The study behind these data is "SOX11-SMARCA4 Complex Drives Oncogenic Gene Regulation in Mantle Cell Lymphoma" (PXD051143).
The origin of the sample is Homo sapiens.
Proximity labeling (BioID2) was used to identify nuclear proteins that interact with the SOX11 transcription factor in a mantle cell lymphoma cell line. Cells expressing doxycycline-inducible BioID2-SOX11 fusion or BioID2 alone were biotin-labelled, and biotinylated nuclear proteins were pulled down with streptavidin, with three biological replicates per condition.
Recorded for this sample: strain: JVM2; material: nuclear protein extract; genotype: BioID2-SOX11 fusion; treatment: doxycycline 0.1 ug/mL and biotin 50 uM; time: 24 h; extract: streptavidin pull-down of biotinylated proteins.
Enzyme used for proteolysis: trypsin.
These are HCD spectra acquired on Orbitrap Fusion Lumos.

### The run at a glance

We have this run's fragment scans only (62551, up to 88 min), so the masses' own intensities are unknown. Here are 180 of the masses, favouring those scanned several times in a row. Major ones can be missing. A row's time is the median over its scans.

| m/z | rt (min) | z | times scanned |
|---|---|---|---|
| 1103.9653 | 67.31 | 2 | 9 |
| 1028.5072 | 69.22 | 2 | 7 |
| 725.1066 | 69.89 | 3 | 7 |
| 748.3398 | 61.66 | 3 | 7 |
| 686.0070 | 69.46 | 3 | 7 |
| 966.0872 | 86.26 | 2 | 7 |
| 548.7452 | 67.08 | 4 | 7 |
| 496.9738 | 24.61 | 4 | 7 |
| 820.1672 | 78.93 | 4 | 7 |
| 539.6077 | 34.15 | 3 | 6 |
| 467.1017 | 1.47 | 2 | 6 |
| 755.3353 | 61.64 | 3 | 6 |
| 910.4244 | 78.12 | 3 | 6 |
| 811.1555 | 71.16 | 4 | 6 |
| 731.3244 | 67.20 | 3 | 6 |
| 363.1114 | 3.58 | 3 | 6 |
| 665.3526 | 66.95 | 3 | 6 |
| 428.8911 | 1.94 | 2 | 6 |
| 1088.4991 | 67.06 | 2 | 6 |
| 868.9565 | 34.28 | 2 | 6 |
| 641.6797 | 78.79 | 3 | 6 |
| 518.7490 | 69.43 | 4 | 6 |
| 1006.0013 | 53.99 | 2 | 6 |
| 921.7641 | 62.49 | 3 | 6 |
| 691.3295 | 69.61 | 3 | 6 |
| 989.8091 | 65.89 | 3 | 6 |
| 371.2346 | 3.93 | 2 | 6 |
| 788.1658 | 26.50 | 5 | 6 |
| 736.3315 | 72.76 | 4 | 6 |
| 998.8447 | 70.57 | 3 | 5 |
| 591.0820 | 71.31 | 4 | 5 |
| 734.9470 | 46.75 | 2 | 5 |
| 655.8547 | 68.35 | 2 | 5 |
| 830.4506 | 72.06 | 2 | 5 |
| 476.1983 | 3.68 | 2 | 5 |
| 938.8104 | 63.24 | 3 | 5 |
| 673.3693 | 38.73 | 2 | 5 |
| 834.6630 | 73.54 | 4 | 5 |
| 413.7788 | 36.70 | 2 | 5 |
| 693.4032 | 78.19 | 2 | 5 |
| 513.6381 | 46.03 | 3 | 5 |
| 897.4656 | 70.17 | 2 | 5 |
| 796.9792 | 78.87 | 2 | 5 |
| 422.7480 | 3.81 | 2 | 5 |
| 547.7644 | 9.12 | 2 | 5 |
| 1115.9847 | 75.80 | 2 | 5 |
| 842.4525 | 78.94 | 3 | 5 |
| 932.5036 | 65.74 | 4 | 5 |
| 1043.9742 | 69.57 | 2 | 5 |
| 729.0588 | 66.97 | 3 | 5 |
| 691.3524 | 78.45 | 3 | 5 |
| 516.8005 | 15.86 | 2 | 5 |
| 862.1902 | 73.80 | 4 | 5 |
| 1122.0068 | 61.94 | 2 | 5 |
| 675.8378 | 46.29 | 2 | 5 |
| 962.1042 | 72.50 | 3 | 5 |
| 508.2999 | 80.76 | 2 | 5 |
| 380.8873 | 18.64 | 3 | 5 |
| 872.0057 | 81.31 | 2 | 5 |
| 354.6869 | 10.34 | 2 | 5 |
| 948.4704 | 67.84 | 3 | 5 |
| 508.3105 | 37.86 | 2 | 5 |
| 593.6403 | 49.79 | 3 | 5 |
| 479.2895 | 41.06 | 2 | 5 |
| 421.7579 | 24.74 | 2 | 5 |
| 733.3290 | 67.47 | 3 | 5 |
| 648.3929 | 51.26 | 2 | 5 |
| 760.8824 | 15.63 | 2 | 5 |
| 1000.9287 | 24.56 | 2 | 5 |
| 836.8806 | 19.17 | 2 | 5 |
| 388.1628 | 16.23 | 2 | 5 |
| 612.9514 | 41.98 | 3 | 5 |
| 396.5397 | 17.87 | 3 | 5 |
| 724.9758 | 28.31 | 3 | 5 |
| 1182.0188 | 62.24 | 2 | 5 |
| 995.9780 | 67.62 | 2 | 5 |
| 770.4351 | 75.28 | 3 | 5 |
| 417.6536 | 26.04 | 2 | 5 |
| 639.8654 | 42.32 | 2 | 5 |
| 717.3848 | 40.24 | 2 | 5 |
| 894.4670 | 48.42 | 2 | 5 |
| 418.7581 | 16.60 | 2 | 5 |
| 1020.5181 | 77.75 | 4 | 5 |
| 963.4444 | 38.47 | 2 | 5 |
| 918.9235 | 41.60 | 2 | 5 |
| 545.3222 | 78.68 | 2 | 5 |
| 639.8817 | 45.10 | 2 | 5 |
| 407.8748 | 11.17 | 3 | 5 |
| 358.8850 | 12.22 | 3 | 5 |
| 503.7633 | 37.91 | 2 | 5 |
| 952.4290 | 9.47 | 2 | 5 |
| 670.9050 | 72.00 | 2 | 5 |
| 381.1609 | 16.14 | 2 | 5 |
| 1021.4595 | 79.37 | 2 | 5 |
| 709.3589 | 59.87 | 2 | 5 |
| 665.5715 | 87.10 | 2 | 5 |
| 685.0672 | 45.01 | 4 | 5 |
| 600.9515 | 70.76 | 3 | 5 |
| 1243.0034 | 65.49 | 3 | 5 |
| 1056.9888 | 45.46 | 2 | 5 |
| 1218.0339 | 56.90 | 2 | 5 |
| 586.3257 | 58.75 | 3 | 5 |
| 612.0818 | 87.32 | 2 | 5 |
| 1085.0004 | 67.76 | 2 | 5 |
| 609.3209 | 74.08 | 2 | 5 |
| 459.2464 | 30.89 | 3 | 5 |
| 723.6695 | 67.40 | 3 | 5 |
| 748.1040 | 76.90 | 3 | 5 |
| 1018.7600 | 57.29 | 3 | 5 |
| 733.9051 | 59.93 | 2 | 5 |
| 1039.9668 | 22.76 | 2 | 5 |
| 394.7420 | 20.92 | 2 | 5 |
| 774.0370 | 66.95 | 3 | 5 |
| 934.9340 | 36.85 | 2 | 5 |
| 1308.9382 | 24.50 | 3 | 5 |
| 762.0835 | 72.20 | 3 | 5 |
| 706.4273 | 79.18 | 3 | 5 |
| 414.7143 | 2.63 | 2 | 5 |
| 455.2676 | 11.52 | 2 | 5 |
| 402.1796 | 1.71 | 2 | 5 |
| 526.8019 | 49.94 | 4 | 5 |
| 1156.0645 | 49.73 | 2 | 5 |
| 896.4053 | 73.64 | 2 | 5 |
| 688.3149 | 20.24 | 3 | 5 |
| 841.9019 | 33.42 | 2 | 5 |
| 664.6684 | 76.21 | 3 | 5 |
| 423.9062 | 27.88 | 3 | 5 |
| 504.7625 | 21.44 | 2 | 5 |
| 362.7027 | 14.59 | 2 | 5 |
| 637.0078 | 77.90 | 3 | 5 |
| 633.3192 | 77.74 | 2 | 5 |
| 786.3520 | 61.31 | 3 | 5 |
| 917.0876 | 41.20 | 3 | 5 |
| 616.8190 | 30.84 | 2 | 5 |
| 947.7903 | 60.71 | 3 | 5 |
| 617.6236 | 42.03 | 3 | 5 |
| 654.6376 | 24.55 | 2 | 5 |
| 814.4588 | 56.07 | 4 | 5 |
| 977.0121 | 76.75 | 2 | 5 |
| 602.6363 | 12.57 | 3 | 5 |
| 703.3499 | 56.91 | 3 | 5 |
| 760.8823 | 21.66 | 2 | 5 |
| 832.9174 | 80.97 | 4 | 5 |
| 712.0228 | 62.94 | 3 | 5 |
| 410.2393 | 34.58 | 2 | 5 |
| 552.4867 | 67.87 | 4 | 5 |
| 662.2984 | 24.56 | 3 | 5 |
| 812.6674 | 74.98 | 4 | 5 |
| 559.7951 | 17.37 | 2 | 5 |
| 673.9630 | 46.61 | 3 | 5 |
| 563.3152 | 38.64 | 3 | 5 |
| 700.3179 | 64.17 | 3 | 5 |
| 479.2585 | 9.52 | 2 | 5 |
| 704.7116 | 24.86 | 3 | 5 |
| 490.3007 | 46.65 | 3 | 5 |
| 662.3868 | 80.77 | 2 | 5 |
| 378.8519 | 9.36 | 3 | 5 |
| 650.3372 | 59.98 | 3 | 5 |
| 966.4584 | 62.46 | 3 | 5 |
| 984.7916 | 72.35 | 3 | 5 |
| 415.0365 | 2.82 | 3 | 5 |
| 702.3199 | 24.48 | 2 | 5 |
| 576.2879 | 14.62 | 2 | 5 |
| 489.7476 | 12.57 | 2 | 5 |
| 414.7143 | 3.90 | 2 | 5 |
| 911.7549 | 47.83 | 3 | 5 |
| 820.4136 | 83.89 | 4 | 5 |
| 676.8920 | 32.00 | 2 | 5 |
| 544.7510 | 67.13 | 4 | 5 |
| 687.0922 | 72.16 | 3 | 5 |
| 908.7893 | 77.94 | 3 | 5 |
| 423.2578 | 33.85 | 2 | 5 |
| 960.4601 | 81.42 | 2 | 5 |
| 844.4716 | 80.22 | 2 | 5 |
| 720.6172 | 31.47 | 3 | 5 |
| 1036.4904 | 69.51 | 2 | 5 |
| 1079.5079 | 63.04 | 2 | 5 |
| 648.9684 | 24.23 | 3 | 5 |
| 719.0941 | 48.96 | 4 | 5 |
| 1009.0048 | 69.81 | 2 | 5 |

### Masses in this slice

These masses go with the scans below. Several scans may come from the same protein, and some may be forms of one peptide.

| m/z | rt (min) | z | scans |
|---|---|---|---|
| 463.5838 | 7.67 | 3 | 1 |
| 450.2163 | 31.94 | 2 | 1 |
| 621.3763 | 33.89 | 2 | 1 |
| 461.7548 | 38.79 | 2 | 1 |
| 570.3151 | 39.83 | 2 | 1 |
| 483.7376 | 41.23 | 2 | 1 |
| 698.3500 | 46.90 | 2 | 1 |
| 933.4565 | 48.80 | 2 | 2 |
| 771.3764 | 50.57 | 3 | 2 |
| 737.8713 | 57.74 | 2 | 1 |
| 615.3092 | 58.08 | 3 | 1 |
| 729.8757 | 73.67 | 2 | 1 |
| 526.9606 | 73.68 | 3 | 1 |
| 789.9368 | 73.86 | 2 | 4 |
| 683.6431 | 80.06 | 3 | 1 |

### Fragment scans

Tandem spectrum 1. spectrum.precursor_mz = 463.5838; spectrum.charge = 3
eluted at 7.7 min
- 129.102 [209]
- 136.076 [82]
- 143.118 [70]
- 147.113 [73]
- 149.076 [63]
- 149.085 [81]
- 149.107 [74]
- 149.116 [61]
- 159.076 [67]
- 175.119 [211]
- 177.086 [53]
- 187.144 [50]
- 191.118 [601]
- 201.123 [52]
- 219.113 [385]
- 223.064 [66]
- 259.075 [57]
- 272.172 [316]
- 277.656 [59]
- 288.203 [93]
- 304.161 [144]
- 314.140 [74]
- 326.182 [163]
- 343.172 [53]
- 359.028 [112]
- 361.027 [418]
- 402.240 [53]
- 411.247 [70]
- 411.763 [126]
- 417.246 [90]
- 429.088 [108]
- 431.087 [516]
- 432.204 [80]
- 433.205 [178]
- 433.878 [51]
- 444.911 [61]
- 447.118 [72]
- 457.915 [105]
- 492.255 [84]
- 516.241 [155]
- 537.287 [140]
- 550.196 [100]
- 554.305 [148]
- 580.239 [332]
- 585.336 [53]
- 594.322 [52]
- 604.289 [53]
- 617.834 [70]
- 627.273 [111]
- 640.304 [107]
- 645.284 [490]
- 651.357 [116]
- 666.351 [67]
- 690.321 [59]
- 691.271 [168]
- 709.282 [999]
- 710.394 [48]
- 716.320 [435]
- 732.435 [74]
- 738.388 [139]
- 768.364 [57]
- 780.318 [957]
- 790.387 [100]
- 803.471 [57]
Identified fragments: 175.119: y1 +R, 288.203: y2 +L, 417.246: y3 +E, 554.305: y4 +H, 277.656: y4++, 617.834: y11++, 651.357: b7, 326.182: b7++, 738.388: b8 +S, 710.394: a8
First choice: GPGRPVSSPHELR (confidence 90%)
Probably co-isolated: FAEM(ox)EER (2+, m/z 464.20): 219.113: b2, 304.161: y2, 433.205: y3, 580.239: y4, 709.282: y5, 780.318: y6

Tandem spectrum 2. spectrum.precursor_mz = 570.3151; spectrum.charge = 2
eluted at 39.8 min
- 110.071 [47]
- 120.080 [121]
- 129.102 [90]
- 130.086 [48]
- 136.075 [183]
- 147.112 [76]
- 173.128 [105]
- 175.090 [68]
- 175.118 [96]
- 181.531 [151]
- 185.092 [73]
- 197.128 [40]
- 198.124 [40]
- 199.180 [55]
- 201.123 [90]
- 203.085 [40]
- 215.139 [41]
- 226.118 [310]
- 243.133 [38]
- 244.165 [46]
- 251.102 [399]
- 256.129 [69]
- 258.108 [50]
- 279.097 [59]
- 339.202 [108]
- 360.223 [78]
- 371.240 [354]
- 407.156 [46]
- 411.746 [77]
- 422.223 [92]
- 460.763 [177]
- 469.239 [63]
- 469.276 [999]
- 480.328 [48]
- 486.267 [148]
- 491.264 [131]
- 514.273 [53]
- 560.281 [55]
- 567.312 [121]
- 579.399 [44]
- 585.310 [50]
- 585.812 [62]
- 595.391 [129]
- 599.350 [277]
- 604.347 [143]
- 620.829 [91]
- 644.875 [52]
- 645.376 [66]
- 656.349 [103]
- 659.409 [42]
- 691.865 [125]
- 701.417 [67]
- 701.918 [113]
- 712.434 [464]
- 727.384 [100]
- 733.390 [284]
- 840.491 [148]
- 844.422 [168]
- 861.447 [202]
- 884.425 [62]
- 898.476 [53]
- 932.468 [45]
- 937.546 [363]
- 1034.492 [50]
Identified fragments: 175.118: y1 +R, 371.240: y3 +PV, 486.267: y4 +D, 599.350: y5 +I, 712.434: y6 +L, 840.491: y7 +Q, 937.546: y8 +P, 469.276: y8++, 203.085: b2 +MA, 469.239: y4-NH3, 411.746: y7-H2O++, 460.763: y8-NH3++, 175.090: a2, 339.202: int PQL, 567.312: int PQLID
First choice: MAPQLIDPVR (confidence 99%)

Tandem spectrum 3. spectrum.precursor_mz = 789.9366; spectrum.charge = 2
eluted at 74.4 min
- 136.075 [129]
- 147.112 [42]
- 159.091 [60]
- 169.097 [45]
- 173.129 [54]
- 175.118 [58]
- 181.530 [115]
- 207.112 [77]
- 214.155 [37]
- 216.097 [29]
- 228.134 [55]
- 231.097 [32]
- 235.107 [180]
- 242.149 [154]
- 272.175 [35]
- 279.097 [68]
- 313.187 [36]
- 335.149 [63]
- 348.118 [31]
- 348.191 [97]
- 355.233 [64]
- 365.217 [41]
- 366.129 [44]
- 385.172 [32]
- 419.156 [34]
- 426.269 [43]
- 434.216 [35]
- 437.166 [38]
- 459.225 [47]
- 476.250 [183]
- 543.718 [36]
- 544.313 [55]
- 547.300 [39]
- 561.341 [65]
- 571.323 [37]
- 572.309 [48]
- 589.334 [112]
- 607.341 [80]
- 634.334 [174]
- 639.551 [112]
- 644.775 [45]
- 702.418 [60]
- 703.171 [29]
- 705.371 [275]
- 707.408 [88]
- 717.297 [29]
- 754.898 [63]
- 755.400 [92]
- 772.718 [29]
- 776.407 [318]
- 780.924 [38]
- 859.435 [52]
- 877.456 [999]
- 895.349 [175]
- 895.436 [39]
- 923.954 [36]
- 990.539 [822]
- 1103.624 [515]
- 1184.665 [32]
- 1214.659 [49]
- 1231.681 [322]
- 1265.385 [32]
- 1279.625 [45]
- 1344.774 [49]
Identified fragments: 175.118: y1 +R, 335.149: y2 +C(cam), 434.216: y3 +V, 547.300: y4 +L, 634.334: y5 +S, 705.371: y6 +A, 776.407: y7 +A, 877.456: y8 +T, 990.539: y9 +I, 1103.624: y10 +L, 1231.681: y11 +Q, 1344.774: y12 +I, 235.107: b2 +YA, 348.191: b3 +I, 476.250: b4 +Q, 589.334: b5 +L, 702.418: b6 +I, 1214.659: y11-NH3, 607.341: y11-H2O++, 459.225: b4-NH3, 571.323: b5-H2O, 572.309: b5-NH3, 207.112: a2, 561.341: a5, 780.924: prec-H2O++, 214.155: int IQ-CO, 242.149: int IQ, 313.187: int AIQ, 355.233: int IQL, 426.269: int AIQL, 136.075: imm Y
First choice: YAIQLITAASLVC(cam)R (confidence 99%)

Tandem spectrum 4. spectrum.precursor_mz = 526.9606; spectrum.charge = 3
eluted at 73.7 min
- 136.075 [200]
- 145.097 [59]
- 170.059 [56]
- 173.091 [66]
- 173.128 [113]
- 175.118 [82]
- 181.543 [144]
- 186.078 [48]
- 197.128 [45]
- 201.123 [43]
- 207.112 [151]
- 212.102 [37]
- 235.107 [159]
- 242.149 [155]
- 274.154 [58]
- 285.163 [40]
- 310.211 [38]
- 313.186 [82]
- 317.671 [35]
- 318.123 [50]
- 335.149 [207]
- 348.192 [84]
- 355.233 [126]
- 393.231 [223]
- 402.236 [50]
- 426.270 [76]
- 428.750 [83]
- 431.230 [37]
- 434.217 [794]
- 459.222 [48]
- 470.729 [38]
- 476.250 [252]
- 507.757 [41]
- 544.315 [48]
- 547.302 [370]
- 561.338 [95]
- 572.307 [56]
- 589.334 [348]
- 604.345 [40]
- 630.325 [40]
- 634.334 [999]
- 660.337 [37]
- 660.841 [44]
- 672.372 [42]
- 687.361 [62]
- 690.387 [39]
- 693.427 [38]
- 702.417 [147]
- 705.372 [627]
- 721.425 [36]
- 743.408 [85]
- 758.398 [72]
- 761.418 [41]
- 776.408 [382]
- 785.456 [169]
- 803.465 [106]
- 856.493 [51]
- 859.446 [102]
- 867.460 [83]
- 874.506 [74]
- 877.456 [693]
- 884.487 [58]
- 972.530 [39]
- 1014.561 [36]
Same neutral mass as scan 3, at another charge. Shared peaks include scan 3's y1, y2, y3, y4, y5, y6, y7 and y8.
Identified fragments: 175.118: y1 +R, 335.149: y2 +C(cam), 434.217: y3 +V, 547.302: y4 +L, 274.154: y4++, 634.334: y5 +S, 317.671: y5++, 705.372: y6 +A, 776.408: y7 +A, 877.456: y8 +T, 235.107: b2 +YA, 348.192: b3 +I, 476.250: b4 +Q, 589.334: b5 +L, 702.417: b6 +I, 803.465: b7 +T, 874.506: b8 +A, 318.123: y2-NH3, 687.361: y6-H2O, 758.398: y7-H2O, 859.446: y8-H2O, 972.530: y9-H2O, 459.222: b4-NH3, 572.307: b5-NH3, 785.456: b7-H2O, 856.493: b8-H2O, 1014.561: b10-H2O, 207.112: a2, 561.338: a5, 145.097: int TA-CO, 173.091: int TA, 173.128: int SL-CO, 201.123: int SL, 242.149: int IQ, 313.186: int AIQ, 355.233: int IQL, 426.270: int AIQL, 136.075: imm Y
First choice: YAIQLITAASLVC(cam)R (confidence 99%)

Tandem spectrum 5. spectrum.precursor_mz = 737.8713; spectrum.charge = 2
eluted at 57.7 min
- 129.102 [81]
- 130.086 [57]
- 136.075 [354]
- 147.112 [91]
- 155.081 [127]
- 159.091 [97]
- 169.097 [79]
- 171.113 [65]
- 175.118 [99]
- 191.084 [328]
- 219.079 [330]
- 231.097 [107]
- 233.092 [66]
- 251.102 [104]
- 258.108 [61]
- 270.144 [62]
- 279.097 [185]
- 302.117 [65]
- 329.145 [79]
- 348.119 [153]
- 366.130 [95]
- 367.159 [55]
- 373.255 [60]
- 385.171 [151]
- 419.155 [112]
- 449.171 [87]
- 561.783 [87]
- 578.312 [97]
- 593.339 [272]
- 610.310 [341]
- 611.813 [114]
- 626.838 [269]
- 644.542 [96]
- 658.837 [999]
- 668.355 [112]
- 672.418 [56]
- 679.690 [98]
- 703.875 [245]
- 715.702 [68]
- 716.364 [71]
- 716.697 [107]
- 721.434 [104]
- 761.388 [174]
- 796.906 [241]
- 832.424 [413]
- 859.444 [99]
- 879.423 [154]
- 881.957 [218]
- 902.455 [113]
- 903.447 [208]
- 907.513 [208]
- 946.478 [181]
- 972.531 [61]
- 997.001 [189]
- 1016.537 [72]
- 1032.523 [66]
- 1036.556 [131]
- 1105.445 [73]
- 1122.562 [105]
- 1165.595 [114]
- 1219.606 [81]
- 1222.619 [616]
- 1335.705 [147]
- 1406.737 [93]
Identified fragments: 175.118: y1 +R, 1122.562: y9, 561.783: y9++, 1219.606: y10 +P, 610.310: y10++, 658.837: y11++ +P, 578.312: y10-CH4SO++, 626.838: y11-CH4SO++
First choice: SAPPPM(ox)NFTDLLR (confidence 90%)
Probably co-isolated: M(ox)ATEVAADALGEEWKGYVVR (3+, m/z 737.70): 219.079: b2, 373.255: y3, 449.171: b4, 593.339: y5, 721.434: y6, 907.513: y7, 1036.556: y8, 1165.595: y9, 1222.619: y10, 1335.705: y11, 1406.737: y12

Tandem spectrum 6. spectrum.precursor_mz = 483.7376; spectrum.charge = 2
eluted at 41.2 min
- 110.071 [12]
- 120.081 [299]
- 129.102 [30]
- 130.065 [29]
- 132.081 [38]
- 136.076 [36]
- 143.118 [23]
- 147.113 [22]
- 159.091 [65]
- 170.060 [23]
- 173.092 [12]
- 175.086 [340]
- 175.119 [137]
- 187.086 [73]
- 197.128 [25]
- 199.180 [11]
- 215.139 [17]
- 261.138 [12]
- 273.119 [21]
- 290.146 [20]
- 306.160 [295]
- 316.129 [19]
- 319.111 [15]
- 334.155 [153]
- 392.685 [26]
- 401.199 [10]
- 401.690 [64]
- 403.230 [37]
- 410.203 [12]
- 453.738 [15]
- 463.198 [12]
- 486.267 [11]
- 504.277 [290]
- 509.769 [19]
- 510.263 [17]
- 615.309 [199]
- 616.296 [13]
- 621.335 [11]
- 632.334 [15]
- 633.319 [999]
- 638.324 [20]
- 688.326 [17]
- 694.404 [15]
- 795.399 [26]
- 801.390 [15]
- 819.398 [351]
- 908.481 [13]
Identified fragments: 175.119: y1 +R, 290.146: y2 +D, 403.230: y3 +L, 504.277: y4 +T, 633.319: y5 +E, 819.398: y6 +W, 410.203: y6++, 334.155: b2 +FW, 463.198: b3 +E, 273.119: y2-NH3, 486.267: y4-H2O, 615.309: y5-H2O, 616.296: y5-NH3, 801.390: y6-H2O, 401.199: y6-H2O++, 401.690: y6-NH3++, 306.160: a2, 197.128: int TL-H2O, 215.139: int TL, 316.129: int WE, 120.081: imm F, 159.091: imm W
First choice: FWETLDR (confidence 99%)

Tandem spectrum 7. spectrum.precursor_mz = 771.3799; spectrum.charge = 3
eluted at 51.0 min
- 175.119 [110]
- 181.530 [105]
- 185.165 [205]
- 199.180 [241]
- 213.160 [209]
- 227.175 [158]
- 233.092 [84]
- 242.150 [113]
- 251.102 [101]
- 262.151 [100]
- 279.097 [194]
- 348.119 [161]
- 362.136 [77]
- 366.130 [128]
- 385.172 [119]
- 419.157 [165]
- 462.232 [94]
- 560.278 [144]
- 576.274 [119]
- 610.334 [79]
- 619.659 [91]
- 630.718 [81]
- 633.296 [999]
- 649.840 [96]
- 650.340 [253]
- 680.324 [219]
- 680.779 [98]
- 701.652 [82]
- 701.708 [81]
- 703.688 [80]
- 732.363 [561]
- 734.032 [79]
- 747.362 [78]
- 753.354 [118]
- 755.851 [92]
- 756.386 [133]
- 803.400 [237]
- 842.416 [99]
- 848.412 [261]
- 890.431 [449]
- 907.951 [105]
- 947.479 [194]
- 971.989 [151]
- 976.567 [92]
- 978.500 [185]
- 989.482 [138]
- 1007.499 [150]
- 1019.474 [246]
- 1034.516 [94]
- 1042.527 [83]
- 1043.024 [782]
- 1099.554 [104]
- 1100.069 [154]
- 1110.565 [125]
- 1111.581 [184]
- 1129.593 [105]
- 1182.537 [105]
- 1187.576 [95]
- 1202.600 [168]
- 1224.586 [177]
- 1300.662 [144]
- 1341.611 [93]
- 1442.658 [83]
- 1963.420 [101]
Identified fragments: 175.119: y1 +R, 747.362: y6, 848.412: y7 +T, 947.479: y8 +V, 1224.586: y10 +NY, 842.416: b9, 989.482: b10 +F, 1202.600: b12 +VN, 755.851: y13-NH3++
First choice: VAGHSLGYGFVNYVTAK(cm)DAER (confidence 35%)

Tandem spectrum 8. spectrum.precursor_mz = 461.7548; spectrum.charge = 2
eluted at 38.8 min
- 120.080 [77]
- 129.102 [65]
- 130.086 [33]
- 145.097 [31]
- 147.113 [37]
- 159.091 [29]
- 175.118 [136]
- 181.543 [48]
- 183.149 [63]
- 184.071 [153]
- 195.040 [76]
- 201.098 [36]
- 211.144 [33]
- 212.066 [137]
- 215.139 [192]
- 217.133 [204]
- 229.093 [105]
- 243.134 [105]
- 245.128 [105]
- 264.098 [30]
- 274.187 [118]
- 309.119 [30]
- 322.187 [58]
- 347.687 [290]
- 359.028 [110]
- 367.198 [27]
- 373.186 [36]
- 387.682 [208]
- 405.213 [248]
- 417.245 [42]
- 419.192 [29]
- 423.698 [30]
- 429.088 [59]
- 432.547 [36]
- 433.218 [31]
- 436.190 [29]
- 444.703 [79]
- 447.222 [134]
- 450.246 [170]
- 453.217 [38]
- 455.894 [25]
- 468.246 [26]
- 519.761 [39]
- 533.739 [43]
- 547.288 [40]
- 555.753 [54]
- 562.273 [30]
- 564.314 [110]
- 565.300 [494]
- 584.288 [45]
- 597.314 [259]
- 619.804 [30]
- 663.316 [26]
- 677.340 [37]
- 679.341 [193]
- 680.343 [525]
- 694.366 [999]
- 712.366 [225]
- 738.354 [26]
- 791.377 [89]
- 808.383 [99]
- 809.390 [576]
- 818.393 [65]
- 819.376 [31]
Identified fragments: 147.113: y1 +K, 367.198: y3 +GY, 468.246: y4 +T, 565.300: y5 +P, 712.366: y6 +F, 405.213: y7++ +P, 211.144: b2 +LP, 129.102: y1-H2O, 130.086: y1-NH3, 547.288: y5-H2O, 183.149: a2, 419.192: int PTGY, 663.316: int PFPTGY, 120.080: imm F
First choice: LPFPTGYK (confidence 99%)
Probably co-isolated: IEDFLER (2+, m/z 461.24): 175.118: y1, 243.134: b2, 417.245: y3, 564.314: y4, 679.341: y5, 808.383: y6

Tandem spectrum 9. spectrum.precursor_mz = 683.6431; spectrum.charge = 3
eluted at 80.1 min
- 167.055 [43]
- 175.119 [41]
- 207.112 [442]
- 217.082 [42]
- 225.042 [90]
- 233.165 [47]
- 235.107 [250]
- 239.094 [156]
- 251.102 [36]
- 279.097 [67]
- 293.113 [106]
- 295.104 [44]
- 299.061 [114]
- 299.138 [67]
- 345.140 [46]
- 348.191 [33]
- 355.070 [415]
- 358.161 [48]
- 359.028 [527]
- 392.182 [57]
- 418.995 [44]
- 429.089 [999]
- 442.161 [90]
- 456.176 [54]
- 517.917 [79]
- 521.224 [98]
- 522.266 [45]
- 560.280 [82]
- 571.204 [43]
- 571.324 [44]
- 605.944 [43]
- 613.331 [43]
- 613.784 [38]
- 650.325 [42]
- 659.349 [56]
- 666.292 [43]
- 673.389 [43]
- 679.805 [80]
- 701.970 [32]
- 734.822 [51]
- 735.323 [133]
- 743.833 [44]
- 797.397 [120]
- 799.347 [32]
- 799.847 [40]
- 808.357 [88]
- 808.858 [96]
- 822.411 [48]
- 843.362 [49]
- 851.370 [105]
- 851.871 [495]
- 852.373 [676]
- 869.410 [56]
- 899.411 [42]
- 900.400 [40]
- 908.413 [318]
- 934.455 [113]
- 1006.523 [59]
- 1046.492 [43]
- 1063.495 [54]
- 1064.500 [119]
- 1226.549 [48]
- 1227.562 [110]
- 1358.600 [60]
Identified fragments: 175.119: y1 +R, 522.266: y4 +EAF, 650.325: y5 +Q, 797.397: y6 +F, 934.455: y7 +H, 1063.495: y8 +E, 1226.549: y9 +Y, 613.784: y9++, 851.370: y13++, 235.107: b2 +SF, 348.191: b3 +I, 734.822: y11-NH3++, 799.347: y12-NH3++, 207.112: a2, 799.847: y12-NH3++ iso1
First choice: SFISEQMYEHFQEAFR (confidence 99%)

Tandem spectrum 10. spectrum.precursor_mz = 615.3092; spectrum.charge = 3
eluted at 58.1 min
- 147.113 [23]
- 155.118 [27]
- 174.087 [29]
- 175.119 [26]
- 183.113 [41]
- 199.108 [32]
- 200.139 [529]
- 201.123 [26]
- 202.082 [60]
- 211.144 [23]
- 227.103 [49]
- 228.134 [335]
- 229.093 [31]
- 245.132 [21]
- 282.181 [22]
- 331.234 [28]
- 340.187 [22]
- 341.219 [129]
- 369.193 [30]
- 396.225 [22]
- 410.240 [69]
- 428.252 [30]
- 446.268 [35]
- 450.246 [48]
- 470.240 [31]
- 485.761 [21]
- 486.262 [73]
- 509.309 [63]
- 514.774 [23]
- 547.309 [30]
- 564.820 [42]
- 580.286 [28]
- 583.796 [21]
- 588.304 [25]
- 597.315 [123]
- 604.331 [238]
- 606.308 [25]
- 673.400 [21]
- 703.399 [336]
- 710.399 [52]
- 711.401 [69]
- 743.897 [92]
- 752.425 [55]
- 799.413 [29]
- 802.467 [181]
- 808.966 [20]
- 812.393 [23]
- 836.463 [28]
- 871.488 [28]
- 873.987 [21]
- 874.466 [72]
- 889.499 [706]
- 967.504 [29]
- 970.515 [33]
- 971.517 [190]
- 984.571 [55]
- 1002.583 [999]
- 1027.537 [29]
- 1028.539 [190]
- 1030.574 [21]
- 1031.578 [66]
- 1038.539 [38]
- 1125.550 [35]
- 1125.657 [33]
Identified fragments: 175.119: y1 +R, 446.268: y4 +ASL, 673.400: y6 +NL, 836.463: y7 +Y, 967.504: y8 +M, 1038.539: y9 +A, 588.304: y10++ +H, 743.897: y13++ +PLT, 229.093: b2 +NN, 799.413: y14-H2O++
First choice: NNEPLTHAMYNLASLR (confidence 90%)
Probably co-isolated: NSGPYLFFQR (2+, m/z 614.81): 202.082: b2, 450.246: y3, 597.315: y4, 710.399: y5, 970.515: y7, 1027.537: y8

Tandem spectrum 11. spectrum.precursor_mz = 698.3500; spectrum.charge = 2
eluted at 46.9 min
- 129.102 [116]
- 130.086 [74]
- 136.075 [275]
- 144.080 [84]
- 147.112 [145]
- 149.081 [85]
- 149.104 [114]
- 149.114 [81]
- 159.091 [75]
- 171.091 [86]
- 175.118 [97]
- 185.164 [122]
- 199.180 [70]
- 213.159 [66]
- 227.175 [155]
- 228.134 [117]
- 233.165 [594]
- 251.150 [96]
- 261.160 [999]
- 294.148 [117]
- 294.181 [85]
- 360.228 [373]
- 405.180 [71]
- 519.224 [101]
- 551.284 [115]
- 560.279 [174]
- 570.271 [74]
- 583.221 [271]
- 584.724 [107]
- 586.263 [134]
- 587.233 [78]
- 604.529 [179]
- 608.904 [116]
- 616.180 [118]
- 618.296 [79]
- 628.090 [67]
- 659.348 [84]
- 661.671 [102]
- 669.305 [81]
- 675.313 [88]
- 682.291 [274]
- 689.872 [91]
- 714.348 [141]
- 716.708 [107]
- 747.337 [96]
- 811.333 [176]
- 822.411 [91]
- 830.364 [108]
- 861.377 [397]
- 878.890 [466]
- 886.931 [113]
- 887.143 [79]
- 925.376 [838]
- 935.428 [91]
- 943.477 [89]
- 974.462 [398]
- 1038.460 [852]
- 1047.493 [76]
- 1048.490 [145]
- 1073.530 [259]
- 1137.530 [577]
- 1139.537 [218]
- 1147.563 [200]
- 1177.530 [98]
Identified fragments: 147.112: y1 +K, 294.148: y2 +M(ox), 1048.490: y9, 261.160: b2 +LF, 129.102: y1-H2O, 130.086: y1-NH3, 405.180: y3-H2O, 943.477: y8-H2O, 233.165: a2
First choice: LFSSSRPPTEM(ox)K (confidence 90%)

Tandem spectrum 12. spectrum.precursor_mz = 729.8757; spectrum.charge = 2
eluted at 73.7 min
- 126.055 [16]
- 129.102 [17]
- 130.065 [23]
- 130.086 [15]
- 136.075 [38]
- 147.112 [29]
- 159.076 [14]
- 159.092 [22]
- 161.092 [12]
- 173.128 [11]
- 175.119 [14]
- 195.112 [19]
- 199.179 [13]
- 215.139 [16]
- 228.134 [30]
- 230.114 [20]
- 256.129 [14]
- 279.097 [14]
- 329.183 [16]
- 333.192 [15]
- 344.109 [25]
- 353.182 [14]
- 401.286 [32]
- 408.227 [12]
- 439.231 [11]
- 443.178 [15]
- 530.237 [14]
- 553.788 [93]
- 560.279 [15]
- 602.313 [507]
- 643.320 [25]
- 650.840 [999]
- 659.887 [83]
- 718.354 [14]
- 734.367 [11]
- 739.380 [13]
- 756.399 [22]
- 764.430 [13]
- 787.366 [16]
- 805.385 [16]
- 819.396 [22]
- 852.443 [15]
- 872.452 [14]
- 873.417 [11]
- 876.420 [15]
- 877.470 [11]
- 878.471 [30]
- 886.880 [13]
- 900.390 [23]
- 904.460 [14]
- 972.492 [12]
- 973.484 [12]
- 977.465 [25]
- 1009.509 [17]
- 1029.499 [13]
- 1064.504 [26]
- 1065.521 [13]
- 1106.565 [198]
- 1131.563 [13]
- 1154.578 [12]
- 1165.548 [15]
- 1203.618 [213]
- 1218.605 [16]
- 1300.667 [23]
Relative to scan 5, the neutral mass is about 15.99 Da lighter. The peaks in common include that scan's y1. Shifted by that mass, divided by the ion's charge: scan 5's y9 to 1106.565, y9++ to 553.788, y10 to 1203.618, y10++ to 602.313, y11++ to 650.840.
Identified fragments: 175.119: y1 +R, 401.286: y3 +LL, 764.430: y6 +FTD, 878.471: y7 +N, 1009.509: y8 +M, 1106.565: y9 +P, 553.788: y9++, 1203.618: y10 +P, 602.313: y10++, 1300.667: y11 +P, 650.840: y11++, 159.076: b2 +SA, 256.129: b3 +P, 353.182: b4 +P, 228.134: a3, 195.112: int PP
First choice: SAPPPMNFTDLLR (confidence 99%)

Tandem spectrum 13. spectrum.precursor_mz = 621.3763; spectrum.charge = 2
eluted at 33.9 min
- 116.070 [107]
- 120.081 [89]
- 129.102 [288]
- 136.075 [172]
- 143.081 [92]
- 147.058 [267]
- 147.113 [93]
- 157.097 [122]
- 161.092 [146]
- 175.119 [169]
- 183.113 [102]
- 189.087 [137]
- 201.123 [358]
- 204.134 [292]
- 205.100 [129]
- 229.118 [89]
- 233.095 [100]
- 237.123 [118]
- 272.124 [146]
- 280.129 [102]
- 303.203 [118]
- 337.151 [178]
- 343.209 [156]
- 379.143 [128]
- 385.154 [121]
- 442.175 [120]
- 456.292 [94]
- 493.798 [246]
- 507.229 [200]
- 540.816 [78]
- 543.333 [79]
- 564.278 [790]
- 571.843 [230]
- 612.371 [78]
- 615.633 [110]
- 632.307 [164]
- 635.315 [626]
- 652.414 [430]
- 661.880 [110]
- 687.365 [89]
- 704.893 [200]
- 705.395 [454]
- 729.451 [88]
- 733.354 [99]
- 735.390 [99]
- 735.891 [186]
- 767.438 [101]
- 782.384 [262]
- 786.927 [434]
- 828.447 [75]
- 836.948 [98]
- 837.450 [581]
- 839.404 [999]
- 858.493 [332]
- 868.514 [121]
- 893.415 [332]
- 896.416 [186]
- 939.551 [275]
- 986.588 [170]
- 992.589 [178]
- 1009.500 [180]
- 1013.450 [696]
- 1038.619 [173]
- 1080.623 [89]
Identified fragments: 147.113: y1 +K, 204.134: y2 +G, 303.203: y3 +V, 729.451: y7, 858.493: y8 +E, 986.588: y9 +K, 493.798: y9++, 543.333: y10++ +V, 571.843: y11++ +G, 157.097: b2 +VG, 868.514: b8, 939.551: b9 +A, 1038.619: b10 +V, 129.102: a2, 612.371: prec-H2O++
First choice: VGVKEELLAVGK (confidence 99%)
Probably co-isolated: TMLYTPQEMK (2+, m/z 621.30): 233.095: b2, 632.307: y5, 733.354: y6, 896.416: y7, 1009.500: y8

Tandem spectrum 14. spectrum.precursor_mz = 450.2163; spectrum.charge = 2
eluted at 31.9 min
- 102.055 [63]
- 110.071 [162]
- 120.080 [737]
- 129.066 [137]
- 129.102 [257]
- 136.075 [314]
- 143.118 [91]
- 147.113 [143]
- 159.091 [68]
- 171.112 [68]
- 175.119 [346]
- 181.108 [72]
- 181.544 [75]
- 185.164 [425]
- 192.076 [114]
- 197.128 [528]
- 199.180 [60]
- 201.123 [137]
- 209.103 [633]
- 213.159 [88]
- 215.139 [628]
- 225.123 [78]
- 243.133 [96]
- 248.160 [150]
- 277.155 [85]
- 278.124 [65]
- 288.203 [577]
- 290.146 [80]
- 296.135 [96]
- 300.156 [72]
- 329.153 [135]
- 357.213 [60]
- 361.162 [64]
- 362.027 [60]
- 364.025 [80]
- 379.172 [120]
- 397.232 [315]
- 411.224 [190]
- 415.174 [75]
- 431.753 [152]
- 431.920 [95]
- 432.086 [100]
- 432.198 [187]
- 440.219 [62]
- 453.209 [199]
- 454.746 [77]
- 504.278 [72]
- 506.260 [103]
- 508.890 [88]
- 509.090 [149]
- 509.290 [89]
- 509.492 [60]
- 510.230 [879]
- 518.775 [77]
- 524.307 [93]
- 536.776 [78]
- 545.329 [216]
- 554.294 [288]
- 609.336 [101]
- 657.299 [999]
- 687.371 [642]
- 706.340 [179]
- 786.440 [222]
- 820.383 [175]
Identified fragments: 175.119: y1 +R, 290.146: y2 +D, 453.209: y3 +Y, 510.230: y4 +G, 657.299: y5 +F, 329.153: y5++, 243.133: b2 +EI, 225.123: b2-H2O, 102.055: a1, 215.139: a2, 120.080: imm F, 136.075: imm Y
First choice: EIFGYDR (confidence 99%)
Probably co-isolated: IVYLYTK (2+, m/z 450.26): 147.113: y1, 213.159: b2, 248.160: y2, 411.224: y3, 524.307: y4, 687.371: y5, 786.440: y6

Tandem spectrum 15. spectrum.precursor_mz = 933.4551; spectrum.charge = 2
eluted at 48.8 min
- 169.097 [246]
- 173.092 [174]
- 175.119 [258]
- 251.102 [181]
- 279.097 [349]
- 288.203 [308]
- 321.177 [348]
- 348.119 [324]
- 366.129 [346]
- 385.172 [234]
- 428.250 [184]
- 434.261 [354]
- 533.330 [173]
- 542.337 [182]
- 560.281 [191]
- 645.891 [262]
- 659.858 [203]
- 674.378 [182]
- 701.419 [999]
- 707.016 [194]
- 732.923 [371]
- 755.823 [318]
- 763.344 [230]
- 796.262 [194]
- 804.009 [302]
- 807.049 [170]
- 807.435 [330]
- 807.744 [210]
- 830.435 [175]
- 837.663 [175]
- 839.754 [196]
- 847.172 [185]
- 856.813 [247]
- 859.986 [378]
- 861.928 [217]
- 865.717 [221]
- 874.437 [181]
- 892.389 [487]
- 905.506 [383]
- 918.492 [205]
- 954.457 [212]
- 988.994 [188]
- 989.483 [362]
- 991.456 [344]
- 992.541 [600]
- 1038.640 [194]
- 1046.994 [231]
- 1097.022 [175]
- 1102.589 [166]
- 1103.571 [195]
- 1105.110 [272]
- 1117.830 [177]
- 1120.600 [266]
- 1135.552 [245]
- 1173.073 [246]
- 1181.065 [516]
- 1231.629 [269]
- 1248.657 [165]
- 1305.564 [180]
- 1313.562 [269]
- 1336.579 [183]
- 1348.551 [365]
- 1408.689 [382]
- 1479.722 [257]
Identified fragments: 321.177: y3 +SSK, 434.261: y4 +L, 533.330: y5 +V, 701.419: y7 +PA, 905.506: y9 +GF, 992.541: y10 +S, 1120.600: y11 +Q, 1248.657: y12 +Q, 1408.689: y13 +C(cam), 1479.722: y14 +A, 1102.589: y11-H2O, 1103.571: y11-NH3, 1231.629: y12-NH3
First choice: EGLSAC(cam)QQSGFPAVLSSK (confidence 99%)

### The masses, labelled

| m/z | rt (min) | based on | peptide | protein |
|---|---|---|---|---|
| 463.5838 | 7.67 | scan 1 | GPGRPVSSPHELR | SPTY2D1 |
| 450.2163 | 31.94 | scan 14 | EIFGYDR | SPTY2D1 |
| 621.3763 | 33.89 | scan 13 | VGVKEELLAVGK | MKI67 |
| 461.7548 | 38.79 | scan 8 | LPFPTGYK | SPTY2D1 |
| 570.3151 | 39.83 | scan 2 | MAPQLIDPVR | ZBTB2 |
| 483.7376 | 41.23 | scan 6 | FWETLDR | CDC73 |
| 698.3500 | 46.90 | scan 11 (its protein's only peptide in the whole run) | LFSSSRPPTEM(ox)K | PPIP5K1 (rests on one peptide) |
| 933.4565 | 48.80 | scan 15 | EGLSAC(cam)QQSGFPAVLSSK | CDCA2 |
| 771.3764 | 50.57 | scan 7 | VAGHSLGYGFVNYVTAK(cm)DAER (only a guess) | ELAVL1, if the peptide is right |
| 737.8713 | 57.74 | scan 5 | SAPPPM(ox)NFTDLLR | SPTY2D1 |
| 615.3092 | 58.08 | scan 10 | NNEPLTHAMYNLASLR | DHX30 |
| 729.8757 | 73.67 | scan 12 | SAPPPMNFTDLLR | SPTY2D1 |
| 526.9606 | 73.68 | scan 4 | YAIQLITAASLVC(cam)R | RUVBL2 |
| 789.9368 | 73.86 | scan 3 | YAIQLITAASLVC(cam)R | RUVBL2 |
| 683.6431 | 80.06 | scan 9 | SFISEQMYEHFQEAFR | SP140 |

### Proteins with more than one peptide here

- Scans 1, 5, 8, 12 and 14: 4 peptides of Protein SPT2 homolog (SPTY2D1, Q68D10). These scans cover residues 162-174, 464-476, 575-582 and 621-627 of its 685 residues.